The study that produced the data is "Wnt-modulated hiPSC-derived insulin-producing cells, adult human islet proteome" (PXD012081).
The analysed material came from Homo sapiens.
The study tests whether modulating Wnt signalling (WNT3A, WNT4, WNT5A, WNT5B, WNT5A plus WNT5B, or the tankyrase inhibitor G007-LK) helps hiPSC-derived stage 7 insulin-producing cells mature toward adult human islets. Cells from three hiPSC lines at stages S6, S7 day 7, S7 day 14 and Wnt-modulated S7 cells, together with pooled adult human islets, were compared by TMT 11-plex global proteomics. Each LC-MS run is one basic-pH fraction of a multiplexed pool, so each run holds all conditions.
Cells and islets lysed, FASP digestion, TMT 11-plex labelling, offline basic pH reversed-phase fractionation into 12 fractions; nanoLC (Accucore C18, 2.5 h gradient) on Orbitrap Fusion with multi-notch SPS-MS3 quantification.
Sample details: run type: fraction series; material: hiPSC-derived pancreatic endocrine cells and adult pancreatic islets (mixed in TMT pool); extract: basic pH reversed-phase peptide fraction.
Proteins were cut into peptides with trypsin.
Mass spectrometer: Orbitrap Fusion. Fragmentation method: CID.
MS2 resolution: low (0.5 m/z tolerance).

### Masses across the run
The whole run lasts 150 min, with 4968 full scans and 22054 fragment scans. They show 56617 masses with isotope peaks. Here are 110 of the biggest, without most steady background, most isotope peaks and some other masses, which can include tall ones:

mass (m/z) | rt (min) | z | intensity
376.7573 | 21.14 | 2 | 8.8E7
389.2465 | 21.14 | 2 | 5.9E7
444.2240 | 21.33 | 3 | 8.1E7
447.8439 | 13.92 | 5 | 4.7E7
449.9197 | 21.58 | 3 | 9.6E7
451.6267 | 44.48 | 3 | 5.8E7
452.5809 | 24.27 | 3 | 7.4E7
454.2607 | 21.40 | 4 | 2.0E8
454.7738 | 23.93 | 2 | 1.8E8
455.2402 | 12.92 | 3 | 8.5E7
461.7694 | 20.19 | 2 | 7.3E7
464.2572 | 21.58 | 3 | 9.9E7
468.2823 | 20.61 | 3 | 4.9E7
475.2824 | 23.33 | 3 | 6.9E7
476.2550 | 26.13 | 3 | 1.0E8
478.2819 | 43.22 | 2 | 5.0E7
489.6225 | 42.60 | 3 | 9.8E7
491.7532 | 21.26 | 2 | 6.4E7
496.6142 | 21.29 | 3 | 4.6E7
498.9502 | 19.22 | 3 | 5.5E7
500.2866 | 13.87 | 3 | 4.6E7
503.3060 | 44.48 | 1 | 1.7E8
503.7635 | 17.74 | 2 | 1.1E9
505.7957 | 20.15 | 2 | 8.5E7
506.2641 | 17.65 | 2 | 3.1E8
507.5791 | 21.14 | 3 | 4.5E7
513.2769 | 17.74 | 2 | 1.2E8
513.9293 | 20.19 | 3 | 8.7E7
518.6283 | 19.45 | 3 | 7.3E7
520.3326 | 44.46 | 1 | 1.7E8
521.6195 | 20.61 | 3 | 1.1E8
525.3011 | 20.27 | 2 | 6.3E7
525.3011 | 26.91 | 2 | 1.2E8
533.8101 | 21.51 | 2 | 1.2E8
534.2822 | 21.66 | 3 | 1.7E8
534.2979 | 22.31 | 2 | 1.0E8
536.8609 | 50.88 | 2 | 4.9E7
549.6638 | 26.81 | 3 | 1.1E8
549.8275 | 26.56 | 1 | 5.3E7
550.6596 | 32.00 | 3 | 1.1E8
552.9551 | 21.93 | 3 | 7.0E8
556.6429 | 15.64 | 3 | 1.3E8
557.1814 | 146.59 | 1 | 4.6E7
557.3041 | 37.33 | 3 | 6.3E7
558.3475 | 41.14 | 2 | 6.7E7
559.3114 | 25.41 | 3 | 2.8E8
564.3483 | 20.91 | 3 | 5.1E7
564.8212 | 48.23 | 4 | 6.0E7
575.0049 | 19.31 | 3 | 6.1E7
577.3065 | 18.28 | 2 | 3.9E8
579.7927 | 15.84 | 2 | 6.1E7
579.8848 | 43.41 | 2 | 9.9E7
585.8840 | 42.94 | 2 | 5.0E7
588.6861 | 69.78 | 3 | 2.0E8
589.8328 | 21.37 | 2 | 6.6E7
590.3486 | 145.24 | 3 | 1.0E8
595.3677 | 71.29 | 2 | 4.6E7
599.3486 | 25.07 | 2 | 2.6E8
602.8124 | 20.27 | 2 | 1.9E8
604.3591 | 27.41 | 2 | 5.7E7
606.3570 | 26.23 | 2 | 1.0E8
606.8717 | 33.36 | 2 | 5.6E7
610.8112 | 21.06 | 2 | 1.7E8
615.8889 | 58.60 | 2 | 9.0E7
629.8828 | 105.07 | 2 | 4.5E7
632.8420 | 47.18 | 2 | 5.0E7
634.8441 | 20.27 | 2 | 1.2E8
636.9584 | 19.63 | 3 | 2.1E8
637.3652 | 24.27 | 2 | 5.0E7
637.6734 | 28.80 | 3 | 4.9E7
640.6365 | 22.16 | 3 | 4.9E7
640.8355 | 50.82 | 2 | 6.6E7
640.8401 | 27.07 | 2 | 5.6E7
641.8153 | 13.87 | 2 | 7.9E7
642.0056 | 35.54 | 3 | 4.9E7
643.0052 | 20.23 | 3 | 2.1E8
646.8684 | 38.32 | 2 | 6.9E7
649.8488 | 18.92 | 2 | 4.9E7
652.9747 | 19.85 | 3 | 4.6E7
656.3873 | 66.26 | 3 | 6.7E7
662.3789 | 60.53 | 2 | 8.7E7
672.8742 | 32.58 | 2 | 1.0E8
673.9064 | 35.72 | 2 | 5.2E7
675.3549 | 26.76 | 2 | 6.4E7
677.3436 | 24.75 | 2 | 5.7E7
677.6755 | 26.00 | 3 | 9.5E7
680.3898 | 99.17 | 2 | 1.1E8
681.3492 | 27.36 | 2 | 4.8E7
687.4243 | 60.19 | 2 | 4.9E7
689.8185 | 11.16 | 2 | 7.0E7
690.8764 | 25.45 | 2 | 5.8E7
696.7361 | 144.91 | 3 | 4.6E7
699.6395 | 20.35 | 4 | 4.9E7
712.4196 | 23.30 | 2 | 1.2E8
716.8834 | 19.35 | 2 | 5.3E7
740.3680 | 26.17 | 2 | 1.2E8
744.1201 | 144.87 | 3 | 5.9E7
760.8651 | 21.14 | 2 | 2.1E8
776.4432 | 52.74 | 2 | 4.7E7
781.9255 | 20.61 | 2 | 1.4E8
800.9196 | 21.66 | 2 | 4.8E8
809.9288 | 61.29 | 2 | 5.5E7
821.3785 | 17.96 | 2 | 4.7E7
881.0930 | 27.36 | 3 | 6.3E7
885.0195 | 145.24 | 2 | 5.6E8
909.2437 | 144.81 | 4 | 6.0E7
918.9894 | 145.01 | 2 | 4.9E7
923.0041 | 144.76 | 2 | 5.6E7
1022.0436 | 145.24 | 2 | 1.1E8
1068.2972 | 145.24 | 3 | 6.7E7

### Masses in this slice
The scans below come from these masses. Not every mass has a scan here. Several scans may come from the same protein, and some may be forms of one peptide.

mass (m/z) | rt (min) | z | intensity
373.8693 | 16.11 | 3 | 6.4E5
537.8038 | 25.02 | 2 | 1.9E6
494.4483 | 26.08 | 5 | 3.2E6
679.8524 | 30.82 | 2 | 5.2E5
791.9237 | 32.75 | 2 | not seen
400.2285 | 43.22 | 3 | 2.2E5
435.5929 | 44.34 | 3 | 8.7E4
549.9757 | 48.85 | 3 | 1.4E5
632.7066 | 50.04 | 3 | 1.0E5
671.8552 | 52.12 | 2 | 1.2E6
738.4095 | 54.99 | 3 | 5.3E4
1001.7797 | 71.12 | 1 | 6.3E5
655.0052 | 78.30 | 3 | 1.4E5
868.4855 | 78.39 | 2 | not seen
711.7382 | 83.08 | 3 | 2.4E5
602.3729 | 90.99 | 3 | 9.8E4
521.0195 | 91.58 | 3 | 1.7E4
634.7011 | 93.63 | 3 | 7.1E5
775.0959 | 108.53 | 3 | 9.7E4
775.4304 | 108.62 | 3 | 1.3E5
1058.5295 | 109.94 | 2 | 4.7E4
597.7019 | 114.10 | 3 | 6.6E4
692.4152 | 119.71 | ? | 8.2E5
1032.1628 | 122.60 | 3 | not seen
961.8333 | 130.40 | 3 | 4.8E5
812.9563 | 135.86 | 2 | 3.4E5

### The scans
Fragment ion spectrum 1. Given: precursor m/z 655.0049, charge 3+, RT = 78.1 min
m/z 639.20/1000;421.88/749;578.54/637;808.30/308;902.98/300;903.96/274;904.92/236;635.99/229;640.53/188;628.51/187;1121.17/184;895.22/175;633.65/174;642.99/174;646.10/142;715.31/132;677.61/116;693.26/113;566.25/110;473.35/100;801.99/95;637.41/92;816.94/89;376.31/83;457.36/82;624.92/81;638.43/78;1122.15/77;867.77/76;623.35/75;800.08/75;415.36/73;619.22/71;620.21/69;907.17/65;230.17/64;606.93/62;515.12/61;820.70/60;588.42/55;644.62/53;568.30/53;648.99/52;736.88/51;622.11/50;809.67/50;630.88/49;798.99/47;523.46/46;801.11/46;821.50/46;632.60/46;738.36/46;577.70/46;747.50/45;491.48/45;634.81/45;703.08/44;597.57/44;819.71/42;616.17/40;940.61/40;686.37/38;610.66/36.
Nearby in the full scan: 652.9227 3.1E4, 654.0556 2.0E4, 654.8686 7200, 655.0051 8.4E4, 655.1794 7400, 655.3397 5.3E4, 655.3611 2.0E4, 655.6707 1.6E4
Putative IDs:
- (+229.16)-TC(+57.02)SDDVVDYFK(+229.16)R (prob. 0.99)
Matched peaks: 421.88: y(4)++, 578.54: y(7)++, 635.99: y(8)++, 736.88: y(10)++, 816.94: y(11)++, 808.30: b(5), 642.99: b(9)++, 895.22: b(11)++, 473.35: b(2)-H2O, 633.65: b(9)-H2O++, 693.26: b(4) or y(9)++

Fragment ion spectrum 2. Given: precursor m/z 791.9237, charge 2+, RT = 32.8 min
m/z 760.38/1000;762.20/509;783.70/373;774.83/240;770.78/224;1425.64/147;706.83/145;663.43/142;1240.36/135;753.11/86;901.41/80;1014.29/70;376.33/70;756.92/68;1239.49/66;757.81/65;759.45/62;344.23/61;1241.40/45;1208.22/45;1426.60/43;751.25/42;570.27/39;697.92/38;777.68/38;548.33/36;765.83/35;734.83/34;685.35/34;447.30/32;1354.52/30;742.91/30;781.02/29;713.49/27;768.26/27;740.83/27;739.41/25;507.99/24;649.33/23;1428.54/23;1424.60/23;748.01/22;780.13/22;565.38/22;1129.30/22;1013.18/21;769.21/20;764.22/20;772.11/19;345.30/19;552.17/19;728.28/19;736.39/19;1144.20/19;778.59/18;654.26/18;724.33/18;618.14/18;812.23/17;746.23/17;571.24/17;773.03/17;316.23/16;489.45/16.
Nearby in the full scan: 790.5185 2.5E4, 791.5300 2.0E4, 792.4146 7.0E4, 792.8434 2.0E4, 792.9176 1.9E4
Putative IDs:
- (+229.16)-NPESNYC(+57.02)LK(+229.16) (prob. 0.90)
Matched peaks: 376.33: y(1), 489.45: y(2), 649.33: y(3), 1239.49: y(8), 344.23: b(1), 570.27: b(3), 316.23: a(1), 571.24: b(3) 13C

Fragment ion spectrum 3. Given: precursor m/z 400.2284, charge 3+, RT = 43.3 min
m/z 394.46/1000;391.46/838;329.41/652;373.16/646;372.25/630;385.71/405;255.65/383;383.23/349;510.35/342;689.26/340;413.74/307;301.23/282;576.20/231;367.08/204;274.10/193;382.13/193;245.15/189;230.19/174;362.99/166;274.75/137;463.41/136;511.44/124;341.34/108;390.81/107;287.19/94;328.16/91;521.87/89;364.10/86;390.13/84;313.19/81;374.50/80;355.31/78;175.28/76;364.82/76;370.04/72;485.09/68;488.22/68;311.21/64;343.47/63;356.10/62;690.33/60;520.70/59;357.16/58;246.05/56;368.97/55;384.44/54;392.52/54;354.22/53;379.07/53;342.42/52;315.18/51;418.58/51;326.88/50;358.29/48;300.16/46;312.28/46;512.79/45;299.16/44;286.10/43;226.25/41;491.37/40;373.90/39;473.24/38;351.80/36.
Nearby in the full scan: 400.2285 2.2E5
Putative IDs:
- (+229.16)-WC(+57.02)LHVVR (prob. 0.99)
Matched peaks: 274.10: y(2), 373.16: y(3), 510.35: y(4), 255.65: y(4)++, 576.20: b(2), 689.26: b(3), 413.74: b(4)++, 463.41: b(5)++, 512.79: b(6)++, 394.46: precursor-H2O+++, 511.44: y(4) 13C, 690.33: b(3) 13C

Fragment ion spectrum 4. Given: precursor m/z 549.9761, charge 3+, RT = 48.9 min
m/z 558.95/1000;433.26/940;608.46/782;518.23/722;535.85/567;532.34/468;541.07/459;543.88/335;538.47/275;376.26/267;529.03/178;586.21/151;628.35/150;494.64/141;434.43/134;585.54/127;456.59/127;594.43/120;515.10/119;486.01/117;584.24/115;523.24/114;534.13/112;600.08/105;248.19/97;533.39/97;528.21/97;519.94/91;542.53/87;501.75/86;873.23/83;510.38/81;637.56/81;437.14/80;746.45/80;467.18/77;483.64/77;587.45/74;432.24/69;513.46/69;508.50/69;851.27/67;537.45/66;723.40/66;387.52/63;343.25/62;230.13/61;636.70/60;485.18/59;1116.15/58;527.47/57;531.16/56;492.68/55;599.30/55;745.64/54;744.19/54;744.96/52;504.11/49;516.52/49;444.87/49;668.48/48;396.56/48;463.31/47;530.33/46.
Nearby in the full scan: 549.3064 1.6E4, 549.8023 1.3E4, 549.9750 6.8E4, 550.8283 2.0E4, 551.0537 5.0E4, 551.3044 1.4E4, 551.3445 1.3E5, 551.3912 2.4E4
Putative IDs:
- (+229.16)-LIQC(+57.02)ENEVGK(+229.16) (prob. 0.99)
Matched peaks: 376.26: y(1), 433.26: y(2), 532.34: y(3), 343.25: b(1), 584.24: b(3), 437.14: b(5)++, 494.64: b(6)++, 558.95: b(7)++, 608.46: b(8)++, 599.30: b(8)-H2O++, 543.88: precursor-H2O+++, 434.43: y(2) 13C, 533.39: y(3) 13C

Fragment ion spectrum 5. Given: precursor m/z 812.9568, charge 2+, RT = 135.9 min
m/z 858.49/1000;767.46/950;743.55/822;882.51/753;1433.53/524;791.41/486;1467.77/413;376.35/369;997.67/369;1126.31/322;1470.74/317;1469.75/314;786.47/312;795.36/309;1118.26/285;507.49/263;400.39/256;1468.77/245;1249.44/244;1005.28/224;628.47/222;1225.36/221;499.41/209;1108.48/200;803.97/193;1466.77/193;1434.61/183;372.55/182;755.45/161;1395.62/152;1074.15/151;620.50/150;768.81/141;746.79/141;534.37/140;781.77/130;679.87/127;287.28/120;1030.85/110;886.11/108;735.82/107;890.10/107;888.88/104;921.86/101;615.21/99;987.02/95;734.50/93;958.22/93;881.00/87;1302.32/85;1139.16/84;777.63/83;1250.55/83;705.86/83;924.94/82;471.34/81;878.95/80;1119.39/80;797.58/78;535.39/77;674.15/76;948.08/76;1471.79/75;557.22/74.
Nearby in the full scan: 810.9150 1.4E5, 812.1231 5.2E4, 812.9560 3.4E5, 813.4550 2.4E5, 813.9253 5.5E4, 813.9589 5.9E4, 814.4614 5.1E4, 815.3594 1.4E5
Putative IDs:
- (+229.16)-GLVEDDFLMK(+229.16) (prob. 0.99)
Matched peaks: 376.35: y(1), 507.49: y(2), 620.50: y(3), 767.46: y(4), 882.51: y(5), 997.67: y(6), 1126.31: y(7), 287.28: b(1), 400.39: b(2), 499.41: b(3), 628.47: b(4), 743.55: b(5), 858.49: b(6), 471.34: a(3), 803.97: precursor-H2O++

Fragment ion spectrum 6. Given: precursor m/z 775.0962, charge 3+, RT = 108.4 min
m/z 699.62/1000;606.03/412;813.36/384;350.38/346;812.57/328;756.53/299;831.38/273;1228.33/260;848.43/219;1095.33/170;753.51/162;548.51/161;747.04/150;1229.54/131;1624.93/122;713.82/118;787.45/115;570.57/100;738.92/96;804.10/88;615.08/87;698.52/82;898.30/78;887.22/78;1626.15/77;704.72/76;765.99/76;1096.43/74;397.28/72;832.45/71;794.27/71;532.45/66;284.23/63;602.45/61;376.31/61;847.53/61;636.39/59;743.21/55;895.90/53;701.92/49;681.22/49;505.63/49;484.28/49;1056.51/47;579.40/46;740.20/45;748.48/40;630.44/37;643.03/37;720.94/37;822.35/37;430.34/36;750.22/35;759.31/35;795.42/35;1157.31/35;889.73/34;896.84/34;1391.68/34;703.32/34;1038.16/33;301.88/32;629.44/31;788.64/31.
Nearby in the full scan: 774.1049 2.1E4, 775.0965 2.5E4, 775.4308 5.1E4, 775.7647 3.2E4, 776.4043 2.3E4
Putative IDs:
- (+229.16)-SLC(+57.02)IQPQTAPDALPPEK(+229.16) (prob. 0.99)
Matched peaks: 376.31: y(1), 602.45: y(3), 301.88: y(3)++, 699.62: y(4), 350.38: y(4)++, 812.57: y(5), 1095.33: y(8), 548.51: y(8)++, 698.52: y(11)++, 747.04: y(12)++, 430.34: b(2), 703.32: b(4), 831.38: b(5), 1056.51: b(7), 579.40: b(8)++, 615.08: b(9)++, 720.94: b(11)++, 756.53: b(12)++, 1624.93: b(13), 570.57: b(8)-H2O++, 606.03: b(9)-H2O++, 804.10: b(13)-H2O++, 813.36: b(13)++ or b(5)-H2O, 832.45: b(5) 13C, 1096.43: y(8) 13C

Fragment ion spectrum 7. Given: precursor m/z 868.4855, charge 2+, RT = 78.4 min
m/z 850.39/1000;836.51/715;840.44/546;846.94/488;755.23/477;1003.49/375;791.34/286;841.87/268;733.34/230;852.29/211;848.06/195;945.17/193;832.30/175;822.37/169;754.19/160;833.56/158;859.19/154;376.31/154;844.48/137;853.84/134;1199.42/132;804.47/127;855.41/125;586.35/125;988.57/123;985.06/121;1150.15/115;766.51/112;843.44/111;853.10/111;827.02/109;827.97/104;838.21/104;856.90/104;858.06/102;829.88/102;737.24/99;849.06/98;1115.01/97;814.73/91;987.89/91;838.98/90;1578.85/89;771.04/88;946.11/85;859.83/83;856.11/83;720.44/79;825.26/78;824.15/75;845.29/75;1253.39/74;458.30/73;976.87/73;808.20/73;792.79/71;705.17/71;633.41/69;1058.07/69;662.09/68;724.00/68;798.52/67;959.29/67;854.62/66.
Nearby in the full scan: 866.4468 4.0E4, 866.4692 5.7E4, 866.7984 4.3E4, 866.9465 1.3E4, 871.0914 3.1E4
Putative IDs:
- (+229.16)-VEQFPDASGSLK(+229.16) (prob. 0.99)
Matched peaks: 376.31: y(1), 633.41: y(4), 720.44: y(5), 791.34: y(6), 1003.49: y(8), 458.30: b(2), 586.35: b(3), 733.34: b(4), 705.17: a(4)

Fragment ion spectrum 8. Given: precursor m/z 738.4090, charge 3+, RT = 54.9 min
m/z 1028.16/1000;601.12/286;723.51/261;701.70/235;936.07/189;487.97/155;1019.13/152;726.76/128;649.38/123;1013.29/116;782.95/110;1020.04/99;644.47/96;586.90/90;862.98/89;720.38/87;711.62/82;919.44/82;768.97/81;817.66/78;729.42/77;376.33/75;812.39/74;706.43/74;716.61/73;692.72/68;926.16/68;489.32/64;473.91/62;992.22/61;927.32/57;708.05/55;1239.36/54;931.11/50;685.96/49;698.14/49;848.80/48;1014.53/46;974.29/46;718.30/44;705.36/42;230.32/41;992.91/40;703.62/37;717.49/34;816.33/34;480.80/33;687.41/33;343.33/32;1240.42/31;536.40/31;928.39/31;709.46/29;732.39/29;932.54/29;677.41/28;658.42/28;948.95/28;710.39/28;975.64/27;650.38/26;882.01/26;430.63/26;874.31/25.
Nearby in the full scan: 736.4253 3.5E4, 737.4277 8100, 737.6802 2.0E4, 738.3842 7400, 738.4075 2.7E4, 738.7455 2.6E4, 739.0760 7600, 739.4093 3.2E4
Against scan 2, the neutral mass is about 630.37 Da heavier. Recurring here: scan 2's y(1), y(2) and y(3).
Putative IDs:
- (+229.16)-IC(+57.02)K(+229.16)NPESNYC(+57.02)LK(+229.16) (prob. 0.99)
Matched peaks: 376.33: y(1), 489.32: y(2), 649.38: y(3), 812.39: y(4), 1013.29: y(6), 677.41: y(9)++, 936.07: y(11)++, 343.33: b(1), 487.97: b(4)++, 536.40: b(5)++, 601.12: b(6)++, 644.47: b(7)++, 701.70: b(8)++, 782.95: b(9)++, 862.98: b(10)++, 919.44: b(11)++, 650.38: y(3) 13C

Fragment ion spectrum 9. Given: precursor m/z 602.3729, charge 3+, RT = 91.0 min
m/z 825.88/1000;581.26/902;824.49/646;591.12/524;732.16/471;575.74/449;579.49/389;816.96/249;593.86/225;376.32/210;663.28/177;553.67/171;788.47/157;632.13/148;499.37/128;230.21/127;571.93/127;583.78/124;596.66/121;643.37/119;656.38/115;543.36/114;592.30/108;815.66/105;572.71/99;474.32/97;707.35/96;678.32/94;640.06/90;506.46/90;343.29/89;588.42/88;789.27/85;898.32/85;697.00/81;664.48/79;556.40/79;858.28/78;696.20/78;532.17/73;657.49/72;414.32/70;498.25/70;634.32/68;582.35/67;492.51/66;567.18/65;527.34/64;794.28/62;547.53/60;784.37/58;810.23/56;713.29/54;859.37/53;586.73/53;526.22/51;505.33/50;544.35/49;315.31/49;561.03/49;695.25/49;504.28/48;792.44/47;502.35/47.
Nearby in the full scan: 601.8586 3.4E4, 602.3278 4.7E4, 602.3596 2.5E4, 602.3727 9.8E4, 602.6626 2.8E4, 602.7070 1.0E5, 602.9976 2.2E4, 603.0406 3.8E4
Putative IDs:
- (+229.16)-IALEGANVIYK(+229.16)R (prob. 0.99)
Matched peaks: 575.74: y(8)++, 640.06: y(9)++, 732.16: y(11)++, 343.29: b(1), 414.32: b(2), 527.34: b(3), 656.38: b(4), 713.29: b(5), 784.37: b(6), 898.32: b(7), 678.32: y(3)-NH3, 315.31: a(1), 499.37: b(8)++ or a(3), 596.66: precursor-H2O+++

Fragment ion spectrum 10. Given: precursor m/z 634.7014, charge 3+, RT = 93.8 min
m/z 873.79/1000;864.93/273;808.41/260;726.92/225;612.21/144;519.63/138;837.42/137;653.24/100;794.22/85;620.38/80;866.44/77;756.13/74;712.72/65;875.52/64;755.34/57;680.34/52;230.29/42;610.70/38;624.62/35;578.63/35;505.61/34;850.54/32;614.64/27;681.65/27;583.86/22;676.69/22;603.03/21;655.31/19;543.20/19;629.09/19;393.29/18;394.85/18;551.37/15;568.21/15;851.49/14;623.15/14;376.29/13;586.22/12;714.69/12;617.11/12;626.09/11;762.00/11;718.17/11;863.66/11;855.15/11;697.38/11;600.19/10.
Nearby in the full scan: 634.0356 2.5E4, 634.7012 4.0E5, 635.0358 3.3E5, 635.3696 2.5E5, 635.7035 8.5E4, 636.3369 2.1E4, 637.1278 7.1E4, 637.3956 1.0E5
Putative IDs:
- (+229.16)-YGTEK(+229.16)PLGFYIR (prob. 0.99)
Matched peaks: 612.21: y(8)++, 676.69: y(9)++, 755.34: y(11)++, 680.34: b(4), 519.63: b(5)++, 624.62: b(7)++, 653.24: b(8)++, 808.41: b(10)++, 864.93: b(11)++

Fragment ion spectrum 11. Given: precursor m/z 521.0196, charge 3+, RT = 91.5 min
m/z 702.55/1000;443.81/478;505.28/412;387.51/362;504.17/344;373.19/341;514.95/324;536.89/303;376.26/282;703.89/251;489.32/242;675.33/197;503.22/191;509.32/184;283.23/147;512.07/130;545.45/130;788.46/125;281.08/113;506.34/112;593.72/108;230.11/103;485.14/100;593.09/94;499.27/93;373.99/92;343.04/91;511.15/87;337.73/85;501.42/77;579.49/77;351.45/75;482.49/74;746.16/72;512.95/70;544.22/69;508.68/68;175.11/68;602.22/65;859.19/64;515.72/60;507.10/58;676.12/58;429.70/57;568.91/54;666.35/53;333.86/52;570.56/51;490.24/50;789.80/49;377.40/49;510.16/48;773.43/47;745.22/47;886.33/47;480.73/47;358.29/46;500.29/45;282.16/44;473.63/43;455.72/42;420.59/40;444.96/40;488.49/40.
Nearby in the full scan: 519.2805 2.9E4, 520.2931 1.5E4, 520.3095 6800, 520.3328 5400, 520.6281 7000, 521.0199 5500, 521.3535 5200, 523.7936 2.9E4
Putative IDs:
- (+229.16)-K(+229.16)SVLWLK(+229.16) (prob. 0.98)
Matched peaks: 376.26: y(1), 489.32: y(2), 675.33: y(3), 788.46: y(4), 337.73: b(2)++, 773.43: b(3), 387.51: b(3)++, 443.81: b(4)++, 536.89: b(5)++, 593.72: b(6)++, 514.95: precursor-H2O+++, 377.40: y(1) 13C, 490.24: y(2) 13C

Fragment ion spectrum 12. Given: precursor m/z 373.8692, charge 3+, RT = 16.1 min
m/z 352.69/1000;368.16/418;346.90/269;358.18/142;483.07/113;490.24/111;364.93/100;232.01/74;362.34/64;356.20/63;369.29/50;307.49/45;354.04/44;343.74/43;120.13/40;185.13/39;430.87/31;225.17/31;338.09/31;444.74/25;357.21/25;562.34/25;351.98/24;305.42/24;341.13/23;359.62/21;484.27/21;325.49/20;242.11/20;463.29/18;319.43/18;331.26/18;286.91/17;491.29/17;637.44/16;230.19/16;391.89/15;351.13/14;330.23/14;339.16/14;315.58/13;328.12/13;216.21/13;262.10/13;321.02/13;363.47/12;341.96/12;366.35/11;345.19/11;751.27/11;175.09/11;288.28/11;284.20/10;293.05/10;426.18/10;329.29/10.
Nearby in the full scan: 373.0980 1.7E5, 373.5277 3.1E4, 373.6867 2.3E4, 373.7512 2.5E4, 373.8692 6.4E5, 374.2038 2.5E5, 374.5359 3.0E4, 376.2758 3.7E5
Putative IDs:
- (+229.16)-M(+15.99)IFNHGR (prob. 0.99)
Matched peaks: 232.01: y(2), 185.13: y(3)++, 483.07: y(4), 242.11: y(4)++, 490.24: b(2), 444.74: b(5)++, 368.16: precursor-H2O+++, 120.13: F immonium, 491.29: b(2) 13C

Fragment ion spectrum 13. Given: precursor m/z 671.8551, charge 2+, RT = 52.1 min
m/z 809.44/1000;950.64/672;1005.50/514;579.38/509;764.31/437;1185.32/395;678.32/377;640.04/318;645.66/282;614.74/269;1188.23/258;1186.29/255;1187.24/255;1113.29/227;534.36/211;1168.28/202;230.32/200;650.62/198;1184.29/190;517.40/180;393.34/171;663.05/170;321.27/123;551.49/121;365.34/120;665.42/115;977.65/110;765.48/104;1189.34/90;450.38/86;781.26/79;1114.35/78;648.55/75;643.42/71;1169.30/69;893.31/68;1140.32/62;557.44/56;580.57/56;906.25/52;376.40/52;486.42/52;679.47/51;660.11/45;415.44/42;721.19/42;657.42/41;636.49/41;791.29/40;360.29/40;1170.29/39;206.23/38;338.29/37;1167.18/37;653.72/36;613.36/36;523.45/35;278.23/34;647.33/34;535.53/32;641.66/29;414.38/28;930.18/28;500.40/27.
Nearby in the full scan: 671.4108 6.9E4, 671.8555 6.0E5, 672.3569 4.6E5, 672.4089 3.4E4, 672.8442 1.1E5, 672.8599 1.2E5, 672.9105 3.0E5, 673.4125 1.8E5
Putative IDs:
- (+229.16)-YGEVMPVYR (prob. 0.99)
Matched peaks: 338.29: y(2), 534.36: y(4), 665.42: y(5), 764.31: y(6), 950.64: y(8), 393.34: b(1), 450.38: b(2), 579.38: b(3), 678.32: b(4), 809.44: b(5), 1005.50: b(7), 321.27: y(2)-NH3, 517.40: y(4)-NH3, 647.33: y(5)-H2O, 791.29: b(5)-H2O, 365.34: a(1), 551.49: a(3), 977.65: a(7), 663.05: precursor-H2O++, 535.53: y(4) 13C, 580.57: b(3) 13C, 679.47: b(4) 13C, 765.48: y(6) 13C

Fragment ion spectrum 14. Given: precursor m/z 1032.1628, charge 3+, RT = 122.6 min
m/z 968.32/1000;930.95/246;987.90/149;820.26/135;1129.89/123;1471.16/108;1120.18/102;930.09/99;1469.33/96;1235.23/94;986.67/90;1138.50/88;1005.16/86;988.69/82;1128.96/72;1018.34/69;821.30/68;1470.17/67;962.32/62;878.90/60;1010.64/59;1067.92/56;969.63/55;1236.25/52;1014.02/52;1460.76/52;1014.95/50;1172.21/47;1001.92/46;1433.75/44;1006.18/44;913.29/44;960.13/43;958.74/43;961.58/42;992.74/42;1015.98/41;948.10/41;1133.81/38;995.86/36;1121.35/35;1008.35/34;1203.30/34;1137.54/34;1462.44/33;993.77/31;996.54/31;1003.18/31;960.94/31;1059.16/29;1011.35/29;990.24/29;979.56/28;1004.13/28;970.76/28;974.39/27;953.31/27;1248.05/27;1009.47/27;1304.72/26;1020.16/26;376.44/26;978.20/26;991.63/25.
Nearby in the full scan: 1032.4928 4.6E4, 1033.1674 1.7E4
Putative IDs:
- (+229.16)-GSLSMDQGDDK(+229.16)SNELVMSC(+57.02)PYFR (prob. 0.99)
Matched peaks: 960.13: y(7), 1059.16: y(8), 1172.21: y(9), 987.90: y(14)++, 1138.50: y(17)++, 820.26: b(6), 948.10: b(7), 1005.16: b(8), 1120.18: b(9), 1235.23: b(10), 1018.34: b(15)++, 1067.92: b(16)++, 930.09: y(13)++ or b(7)-H2O, 821.30: b(6) 13C, 960.94: y(7) 13C, 1006.18: b(8) 13C, 1121.35: b(9) 13C, 1236.25: b(10) 13C

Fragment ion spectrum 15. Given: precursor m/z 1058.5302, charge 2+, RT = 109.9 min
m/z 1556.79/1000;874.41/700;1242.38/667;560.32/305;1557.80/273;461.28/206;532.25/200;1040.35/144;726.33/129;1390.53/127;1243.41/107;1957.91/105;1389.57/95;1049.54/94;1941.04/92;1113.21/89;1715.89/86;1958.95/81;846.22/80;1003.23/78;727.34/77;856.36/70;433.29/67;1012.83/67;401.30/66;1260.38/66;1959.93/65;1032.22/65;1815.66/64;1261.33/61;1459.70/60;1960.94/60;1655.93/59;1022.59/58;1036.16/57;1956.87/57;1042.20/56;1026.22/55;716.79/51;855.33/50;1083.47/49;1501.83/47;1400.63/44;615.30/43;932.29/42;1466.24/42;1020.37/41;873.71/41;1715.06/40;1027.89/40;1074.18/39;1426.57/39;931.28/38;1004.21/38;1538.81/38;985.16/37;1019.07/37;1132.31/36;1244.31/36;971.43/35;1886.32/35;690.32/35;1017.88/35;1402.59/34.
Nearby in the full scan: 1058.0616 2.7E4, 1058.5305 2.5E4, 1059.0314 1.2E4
Putative IDs:
- (+229.16)-AC(+57.02)VPGC(+57.02)PAAEPSPASFLR (prob. 0.99)
Matched peaks: 690.32: y(6), 1402.59: y(13), 1459.70: y(14), 1556.79: y(15), 1655.93: y(16), 1815.66: y(17), 461.28: b(2), 560.32: b(3), 971.43: b(7), 1113.21: b(9), 1426.57: b(12), 1538.81: y(15)-H2O, 433.29: a(2), 532.25: a(3), 846.22: a(6), 874.41: y(8) or b(6), 1242.38: b(10) or y(12), 1049.54: precursor-H2O++, 1557.80: y(15) 13C

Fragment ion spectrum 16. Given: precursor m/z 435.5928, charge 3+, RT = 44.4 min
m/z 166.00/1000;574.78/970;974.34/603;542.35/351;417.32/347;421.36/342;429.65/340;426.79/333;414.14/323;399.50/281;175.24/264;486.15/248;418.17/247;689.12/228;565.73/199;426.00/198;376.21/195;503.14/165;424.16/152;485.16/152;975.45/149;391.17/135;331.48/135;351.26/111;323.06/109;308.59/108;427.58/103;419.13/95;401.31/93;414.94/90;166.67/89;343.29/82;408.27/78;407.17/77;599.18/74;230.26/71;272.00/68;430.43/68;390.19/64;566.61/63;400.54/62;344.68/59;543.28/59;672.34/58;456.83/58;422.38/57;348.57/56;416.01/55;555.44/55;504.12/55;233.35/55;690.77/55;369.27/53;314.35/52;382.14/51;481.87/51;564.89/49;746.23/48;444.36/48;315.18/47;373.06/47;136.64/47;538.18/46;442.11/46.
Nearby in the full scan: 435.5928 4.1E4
Putative IDs:
- (+229.16)-LAQFIGN(+0.98)RR (prob. 0.99)
Matched peaks: 175.24: y(1), 166.00: y(2)++, 503.14: y(4), 308.59: y(5)++, 382.14: y(6)++, 481.87: y(8)++, 343.29: b(1), 414.14: b(2), 542.35: b(3), 689.12: b(4), 974.34: b(7), 565.73: b(8)++, 486.15: y(4)-NH3, 421.36: b(6)-H2O++, 429.65: precursor-H2O+++, 414.94: b(2) 13C, 504.12: y(4) 13C, 543.28: b(3) 13C, 975.45: b(7) 13C

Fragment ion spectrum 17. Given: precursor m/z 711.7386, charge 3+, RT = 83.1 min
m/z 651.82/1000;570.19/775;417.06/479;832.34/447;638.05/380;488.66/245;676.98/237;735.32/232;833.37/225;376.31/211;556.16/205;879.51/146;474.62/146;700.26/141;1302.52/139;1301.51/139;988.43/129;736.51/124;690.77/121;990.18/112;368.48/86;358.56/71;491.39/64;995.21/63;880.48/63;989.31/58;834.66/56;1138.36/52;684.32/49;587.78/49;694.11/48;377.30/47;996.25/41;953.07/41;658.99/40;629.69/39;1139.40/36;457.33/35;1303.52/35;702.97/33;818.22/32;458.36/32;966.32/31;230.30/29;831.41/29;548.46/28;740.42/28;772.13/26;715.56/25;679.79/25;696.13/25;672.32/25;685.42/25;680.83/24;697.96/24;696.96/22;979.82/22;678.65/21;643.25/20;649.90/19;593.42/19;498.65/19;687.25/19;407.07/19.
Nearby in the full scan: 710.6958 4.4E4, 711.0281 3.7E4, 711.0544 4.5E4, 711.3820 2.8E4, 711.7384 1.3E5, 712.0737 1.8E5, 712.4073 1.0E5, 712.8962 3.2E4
Putative IDs:
- (+229.16)-K(+229.16)QPYYYPPFDK(+229.16) (prob. 0.99)
Matched peaks: 376.31: y(1), 638.05: y(3), 735.32: y(4), 368.48: y(4)++, 832.34: y(5), 417.06: y(5)++, 715.56: b(2), 488.66: b(4)++, 1138.36: b(5), 570.19: b(5)++, 1301.51: b(6), 651.82: b(6)++, 700.26: b(7)++, 879.51: b(10)++, 690.77: b(7)-H2O++, 377.30: y(1) 13C, 736.51: y(4) 13C, 833.37: y(5) 13C, 1139.40: b(5) 13C, 1302.52: b(6) 13C

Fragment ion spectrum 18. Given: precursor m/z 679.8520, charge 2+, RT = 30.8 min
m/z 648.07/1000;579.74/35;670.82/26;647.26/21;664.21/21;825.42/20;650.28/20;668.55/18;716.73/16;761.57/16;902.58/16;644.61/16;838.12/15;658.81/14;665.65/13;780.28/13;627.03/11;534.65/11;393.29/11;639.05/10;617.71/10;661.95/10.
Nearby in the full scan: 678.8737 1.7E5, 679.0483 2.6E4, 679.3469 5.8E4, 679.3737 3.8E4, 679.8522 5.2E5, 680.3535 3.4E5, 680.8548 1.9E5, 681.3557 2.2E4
Putative IDs:
- (+229.16)-YGEVM(+15.99)PVYR (prob. 0.90)
Matched peaks: 825.42: b(5), 664.21: y(5)-NH3, 670.82: precursor-H2O++

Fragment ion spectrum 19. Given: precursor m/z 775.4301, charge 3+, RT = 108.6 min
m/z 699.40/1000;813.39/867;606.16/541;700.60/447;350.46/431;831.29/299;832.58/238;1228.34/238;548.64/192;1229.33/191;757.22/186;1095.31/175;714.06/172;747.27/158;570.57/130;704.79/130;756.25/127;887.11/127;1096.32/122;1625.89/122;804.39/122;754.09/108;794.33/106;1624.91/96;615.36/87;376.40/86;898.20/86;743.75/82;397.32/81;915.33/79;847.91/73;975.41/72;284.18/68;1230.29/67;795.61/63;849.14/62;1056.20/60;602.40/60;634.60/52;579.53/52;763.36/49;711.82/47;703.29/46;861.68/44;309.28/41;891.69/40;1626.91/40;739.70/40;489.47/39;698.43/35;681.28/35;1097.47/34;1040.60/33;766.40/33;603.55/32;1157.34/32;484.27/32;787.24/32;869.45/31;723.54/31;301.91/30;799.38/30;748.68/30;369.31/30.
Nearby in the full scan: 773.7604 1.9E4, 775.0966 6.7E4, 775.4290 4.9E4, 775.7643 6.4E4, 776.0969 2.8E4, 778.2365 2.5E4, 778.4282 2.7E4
Putative IDs:
- (+229.16)-SLC(+57.02)IQPQTAPDALPPEK(+229.16) as its M+1 isotope (prob. 0.98)
Matched peaks: 376.40: y(1), 602.40: y(3), 699.40: y(4), 350.46: y(4)++, 1095.31: y(8), 548.64: y(8)++, 698.43: y(11)++, 703.29: b(4), 831.29: b(5), 1157.34: b(8), 1228.34: b(9), 756.25: b(12)++, 1624.91: b(13), 681.28: y(4)-H2O, 794.33: y(5)-H2O, 606.16: b(9)-H2O++, 711.82: b(11)-H2O++, 570.57: b(8)-H2O++ or b(8)-NH3++, 747.27: y(12)++ or b(12)-H2O++, 804.39: b(13)-H2O++ or b(13)-NH3++, 813.39: b(13)++ or b(5)-H2O, 700.60: y(4) 13C, 1096.32: y(8) 13C, 1229.33: b(9) 13C

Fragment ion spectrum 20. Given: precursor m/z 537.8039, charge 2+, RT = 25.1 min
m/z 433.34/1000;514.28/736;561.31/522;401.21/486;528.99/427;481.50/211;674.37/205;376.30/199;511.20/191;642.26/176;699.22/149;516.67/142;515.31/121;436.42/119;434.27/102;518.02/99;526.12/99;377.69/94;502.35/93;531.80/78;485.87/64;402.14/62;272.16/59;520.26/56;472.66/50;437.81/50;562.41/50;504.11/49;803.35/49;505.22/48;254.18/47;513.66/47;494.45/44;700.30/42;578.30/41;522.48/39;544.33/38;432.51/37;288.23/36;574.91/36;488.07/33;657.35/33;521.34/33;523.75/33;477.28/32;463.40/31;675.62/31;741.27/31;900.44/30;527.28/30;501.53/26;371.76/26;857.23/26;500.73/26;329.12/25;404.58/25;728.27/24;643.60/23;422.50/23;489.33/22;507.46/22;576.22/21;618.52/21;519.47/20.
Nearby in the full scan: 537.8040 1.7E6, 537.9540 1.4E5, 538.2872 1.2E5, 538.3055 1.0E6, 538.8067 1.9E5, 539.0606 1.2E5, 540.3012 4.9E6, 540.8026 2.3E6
Putative IDs:
- (+42.01)-ASAELQGK(+229.16) (prob. 0.99)
Matched peaks: 376.30: y(1), 433.34: y(2), 561.31: y(3), 674.37: y(4), 481.50: y(7)++, 272.16: b(3), 401.21: b(4), 514.28: b(5), 642.26: b(6), 699.22: b(7), 544.33: y(3)-NH3, 254.18: b(3)-H2O, 528.99: precursor-H2O++, 402.14: b(4) 13C, 434.27: y(2) 13C, 515.31: b(5) 13C, 562.41: y(3) 13C, 700.30: b(7) 13C

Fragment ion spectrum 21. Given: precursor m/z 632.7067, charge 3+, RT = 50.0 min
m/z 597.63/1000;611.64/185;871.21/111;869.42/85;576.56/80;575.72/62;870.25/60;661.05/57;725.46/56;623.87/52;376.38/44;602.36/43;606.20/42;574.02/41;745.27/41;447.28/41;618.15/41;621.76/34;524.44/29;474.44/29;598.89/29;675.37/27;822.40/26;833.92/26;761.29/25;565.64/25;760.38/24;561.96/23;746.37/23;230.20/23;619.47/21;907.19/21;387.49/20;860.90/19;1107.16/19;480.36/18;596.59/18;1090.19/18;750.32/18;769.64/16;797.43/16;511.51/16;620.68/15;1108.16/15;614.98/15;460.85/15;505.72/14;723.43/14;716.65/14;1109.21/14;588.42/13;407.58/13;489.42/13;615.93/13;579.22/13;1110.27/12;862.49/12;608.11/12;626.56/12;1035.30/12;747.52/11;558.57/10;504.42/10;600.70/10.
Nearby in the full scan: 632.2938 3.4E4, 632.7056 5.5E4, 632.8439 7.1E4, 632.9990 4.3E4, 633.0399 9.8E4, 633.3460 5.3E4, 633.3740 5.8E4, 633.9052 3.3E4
Putative IDs:
- (+229.16)-GK(+229.16)EFTEAVEAK(+229.16) (prob. 0.99)
Matched peaks: 376.38: y(1), 447.28: y(2), 675.37: y(4), 387.49: b(3)++, 611.64: b(7)++, 661.05: b(8)++, 725.46: b(9)++, 761.29: b(10)++

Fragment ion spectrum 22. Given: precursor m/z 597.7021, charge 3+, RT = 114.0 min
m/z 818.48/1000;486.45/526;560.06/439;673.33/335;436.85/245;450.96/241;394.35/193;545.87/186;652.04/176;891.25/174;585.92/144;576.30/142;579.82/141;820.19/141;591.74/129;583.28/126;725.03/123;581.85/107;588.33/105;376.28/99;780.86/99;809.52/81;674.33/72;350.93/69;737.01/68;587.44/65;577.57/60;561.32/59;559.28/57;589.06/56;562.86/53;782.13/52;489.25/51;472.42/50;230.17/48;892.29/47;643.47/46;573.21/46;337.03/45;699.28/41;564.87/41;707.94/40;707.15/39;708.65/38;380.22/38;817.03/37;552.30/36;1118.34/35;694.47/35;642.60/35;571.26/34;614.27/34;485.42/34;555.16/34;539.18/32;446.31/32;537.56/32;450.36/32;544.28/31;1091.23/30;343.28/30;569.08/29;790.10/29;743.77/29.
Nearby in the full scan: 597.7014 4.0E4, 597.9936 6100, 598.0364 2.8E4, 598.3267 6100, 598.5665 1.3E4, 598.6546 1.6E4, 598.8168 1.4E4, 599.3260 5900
Putative IDs:
- (+229.16)-LK(+229.16)SIAFPSIGSGR (prob. 0.99)
Matched peaks: 376.28: y(4), 489.25: y(5), 576.30: y(6), 673.33: y(7), 820.19: y(8), 891.25: y(9), 446.31: y(9)++, 725.03: y(12)++, 343.28: b(1), 394.35: b(3)++, 450.96: b(4)++, 486.45: b(5)++, 560.06: b(6)++, 652.04: b(8)++, 708.65: b(9)++, 737.01: b(10)++, 780.86: b(11)++, 591.74: precursor-H2O+++, 674.33: y(7) 13C, 892.29: y(9) 13C

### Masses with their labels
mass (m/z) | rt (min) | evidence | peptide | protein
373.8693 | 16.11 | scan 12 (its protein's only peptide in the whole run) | (+229.16)-M(+15.99)IFNHGR | GLMN (rests on one peptide)
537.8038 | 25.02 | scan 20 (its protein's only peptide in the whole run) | (+42.01)-ASAELQGK(+229.16) | PPP1R21 (rests on one peptide)
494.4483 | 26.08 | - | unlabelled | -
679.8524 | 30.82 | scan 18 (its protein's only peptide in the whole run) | (+229.16)-YGEVM(+15.99)PVYR | TMED8 (rests on one peptide)
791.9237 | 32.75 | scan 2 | (+229.16)-NPESNYC(+57.02)LK(+229.16) | ADH1A (or a close relative)
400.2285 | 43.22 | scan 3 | (+229.16)-WC(+57.02)LHVVR | SBF1
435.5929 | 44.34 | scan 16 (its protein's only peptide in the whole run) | (+229.16)-LAQFIGN(+0.98)RR | NOP56 (rests on one peptide)
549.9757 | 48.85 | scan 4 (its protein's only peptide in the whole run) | (+229.16)-LIQC(+57.02)ENEVGK(+229.16) | SMG7 (rests on one peptide)
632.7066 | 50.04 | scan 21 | (+229.16)-GK(+229.16)EFTEAVEAK(+229.16) | PHB1
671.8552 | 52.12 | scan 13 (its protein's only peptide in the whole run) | (+229.16)-YGEVMPVYR | TMED8 (rests on one peptide)
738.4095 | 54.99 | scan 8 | (+229.16)-IC(+57.02)K(+229.16)NPESNYC(+57.02)LK(+229.16) | ADH1A (or a close relative)
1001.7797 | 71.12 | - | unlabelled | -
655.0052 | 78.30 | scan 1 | (+229.16)-TC(+57.02)SDDVVDYFK(+229.16)R | NSUN5
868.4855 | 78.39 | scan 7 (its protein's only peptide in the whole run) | (+229.16)-VEQFPDASGSLK(+229.16) | ALPK3 (rests on one peptide)
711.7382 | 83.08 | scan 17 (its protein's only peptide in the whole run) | (+229.16)-K(+229.16)QPYYYPPFDK(+229.16) | PIK3CB (rests on one peptide)
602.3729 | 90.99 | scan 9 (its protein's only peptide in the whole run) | (+229.16)-IALEGANVIYK(+229.16)R | TBPL1 (rests on one peptide)
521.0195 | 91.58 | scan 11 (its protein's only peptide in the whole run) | (+229.16)-K(+229.16)SVLWLK(+229.16) | SFRP2 (rests on one peptide)
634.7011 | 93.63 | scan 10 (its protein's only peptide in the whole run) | (+229.16)-YGTEK(+229.16)PLGFYIR | PARD6B (rests on one peptide)
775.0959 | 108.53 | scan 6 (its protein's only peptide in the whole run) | (+229.16)-SLC(+57.02)IQPQTAPDALPPEK(+229.16) | MTUS1 (rests on one peptide)
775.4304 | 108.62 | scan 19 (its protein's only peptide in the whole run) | (+229.16)-SLC(+57.02)IQPQTAPDALPPEK(+229.16) as its M+1 isotope | MTUS1 (rests on one peptide)
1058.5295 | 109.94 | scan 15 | (+229.16)-AC(+57.02)VPGC(+57.02)PAAEPSPASFLR | SBF1
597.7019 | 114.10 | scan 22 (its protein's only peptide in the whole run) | (+229.16)-LK(+229.16)SIAFPSIGSGR | MACROH2A1 (rests on one peptide)
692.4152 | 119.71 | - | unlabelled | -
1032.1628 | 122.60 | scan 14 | (+229.16)-GSLSMDQGDDK(+229.16)SNELVMSC(+57.02)PYFR | SIPA1L1
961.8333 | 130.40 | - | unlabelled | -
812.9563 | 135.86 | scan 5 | (+229.16)-GLVEDDFLMK(+229.16) | SBF1

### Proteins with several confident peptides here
- Scans 2 and 8: 2 peptides of Alcohol dehydrogenase 1A (ADH1A, P07327). These scans cover residues 103-114 of its 375 residues. Each could also come from a close relative.
- Scans 3, 5 and 15: 3 peptides of Myotubularin-related protein 5 (SBF1, O95248). These scans cover residues 385-391, 410-419 and 1370-1387 of its 1868 residues.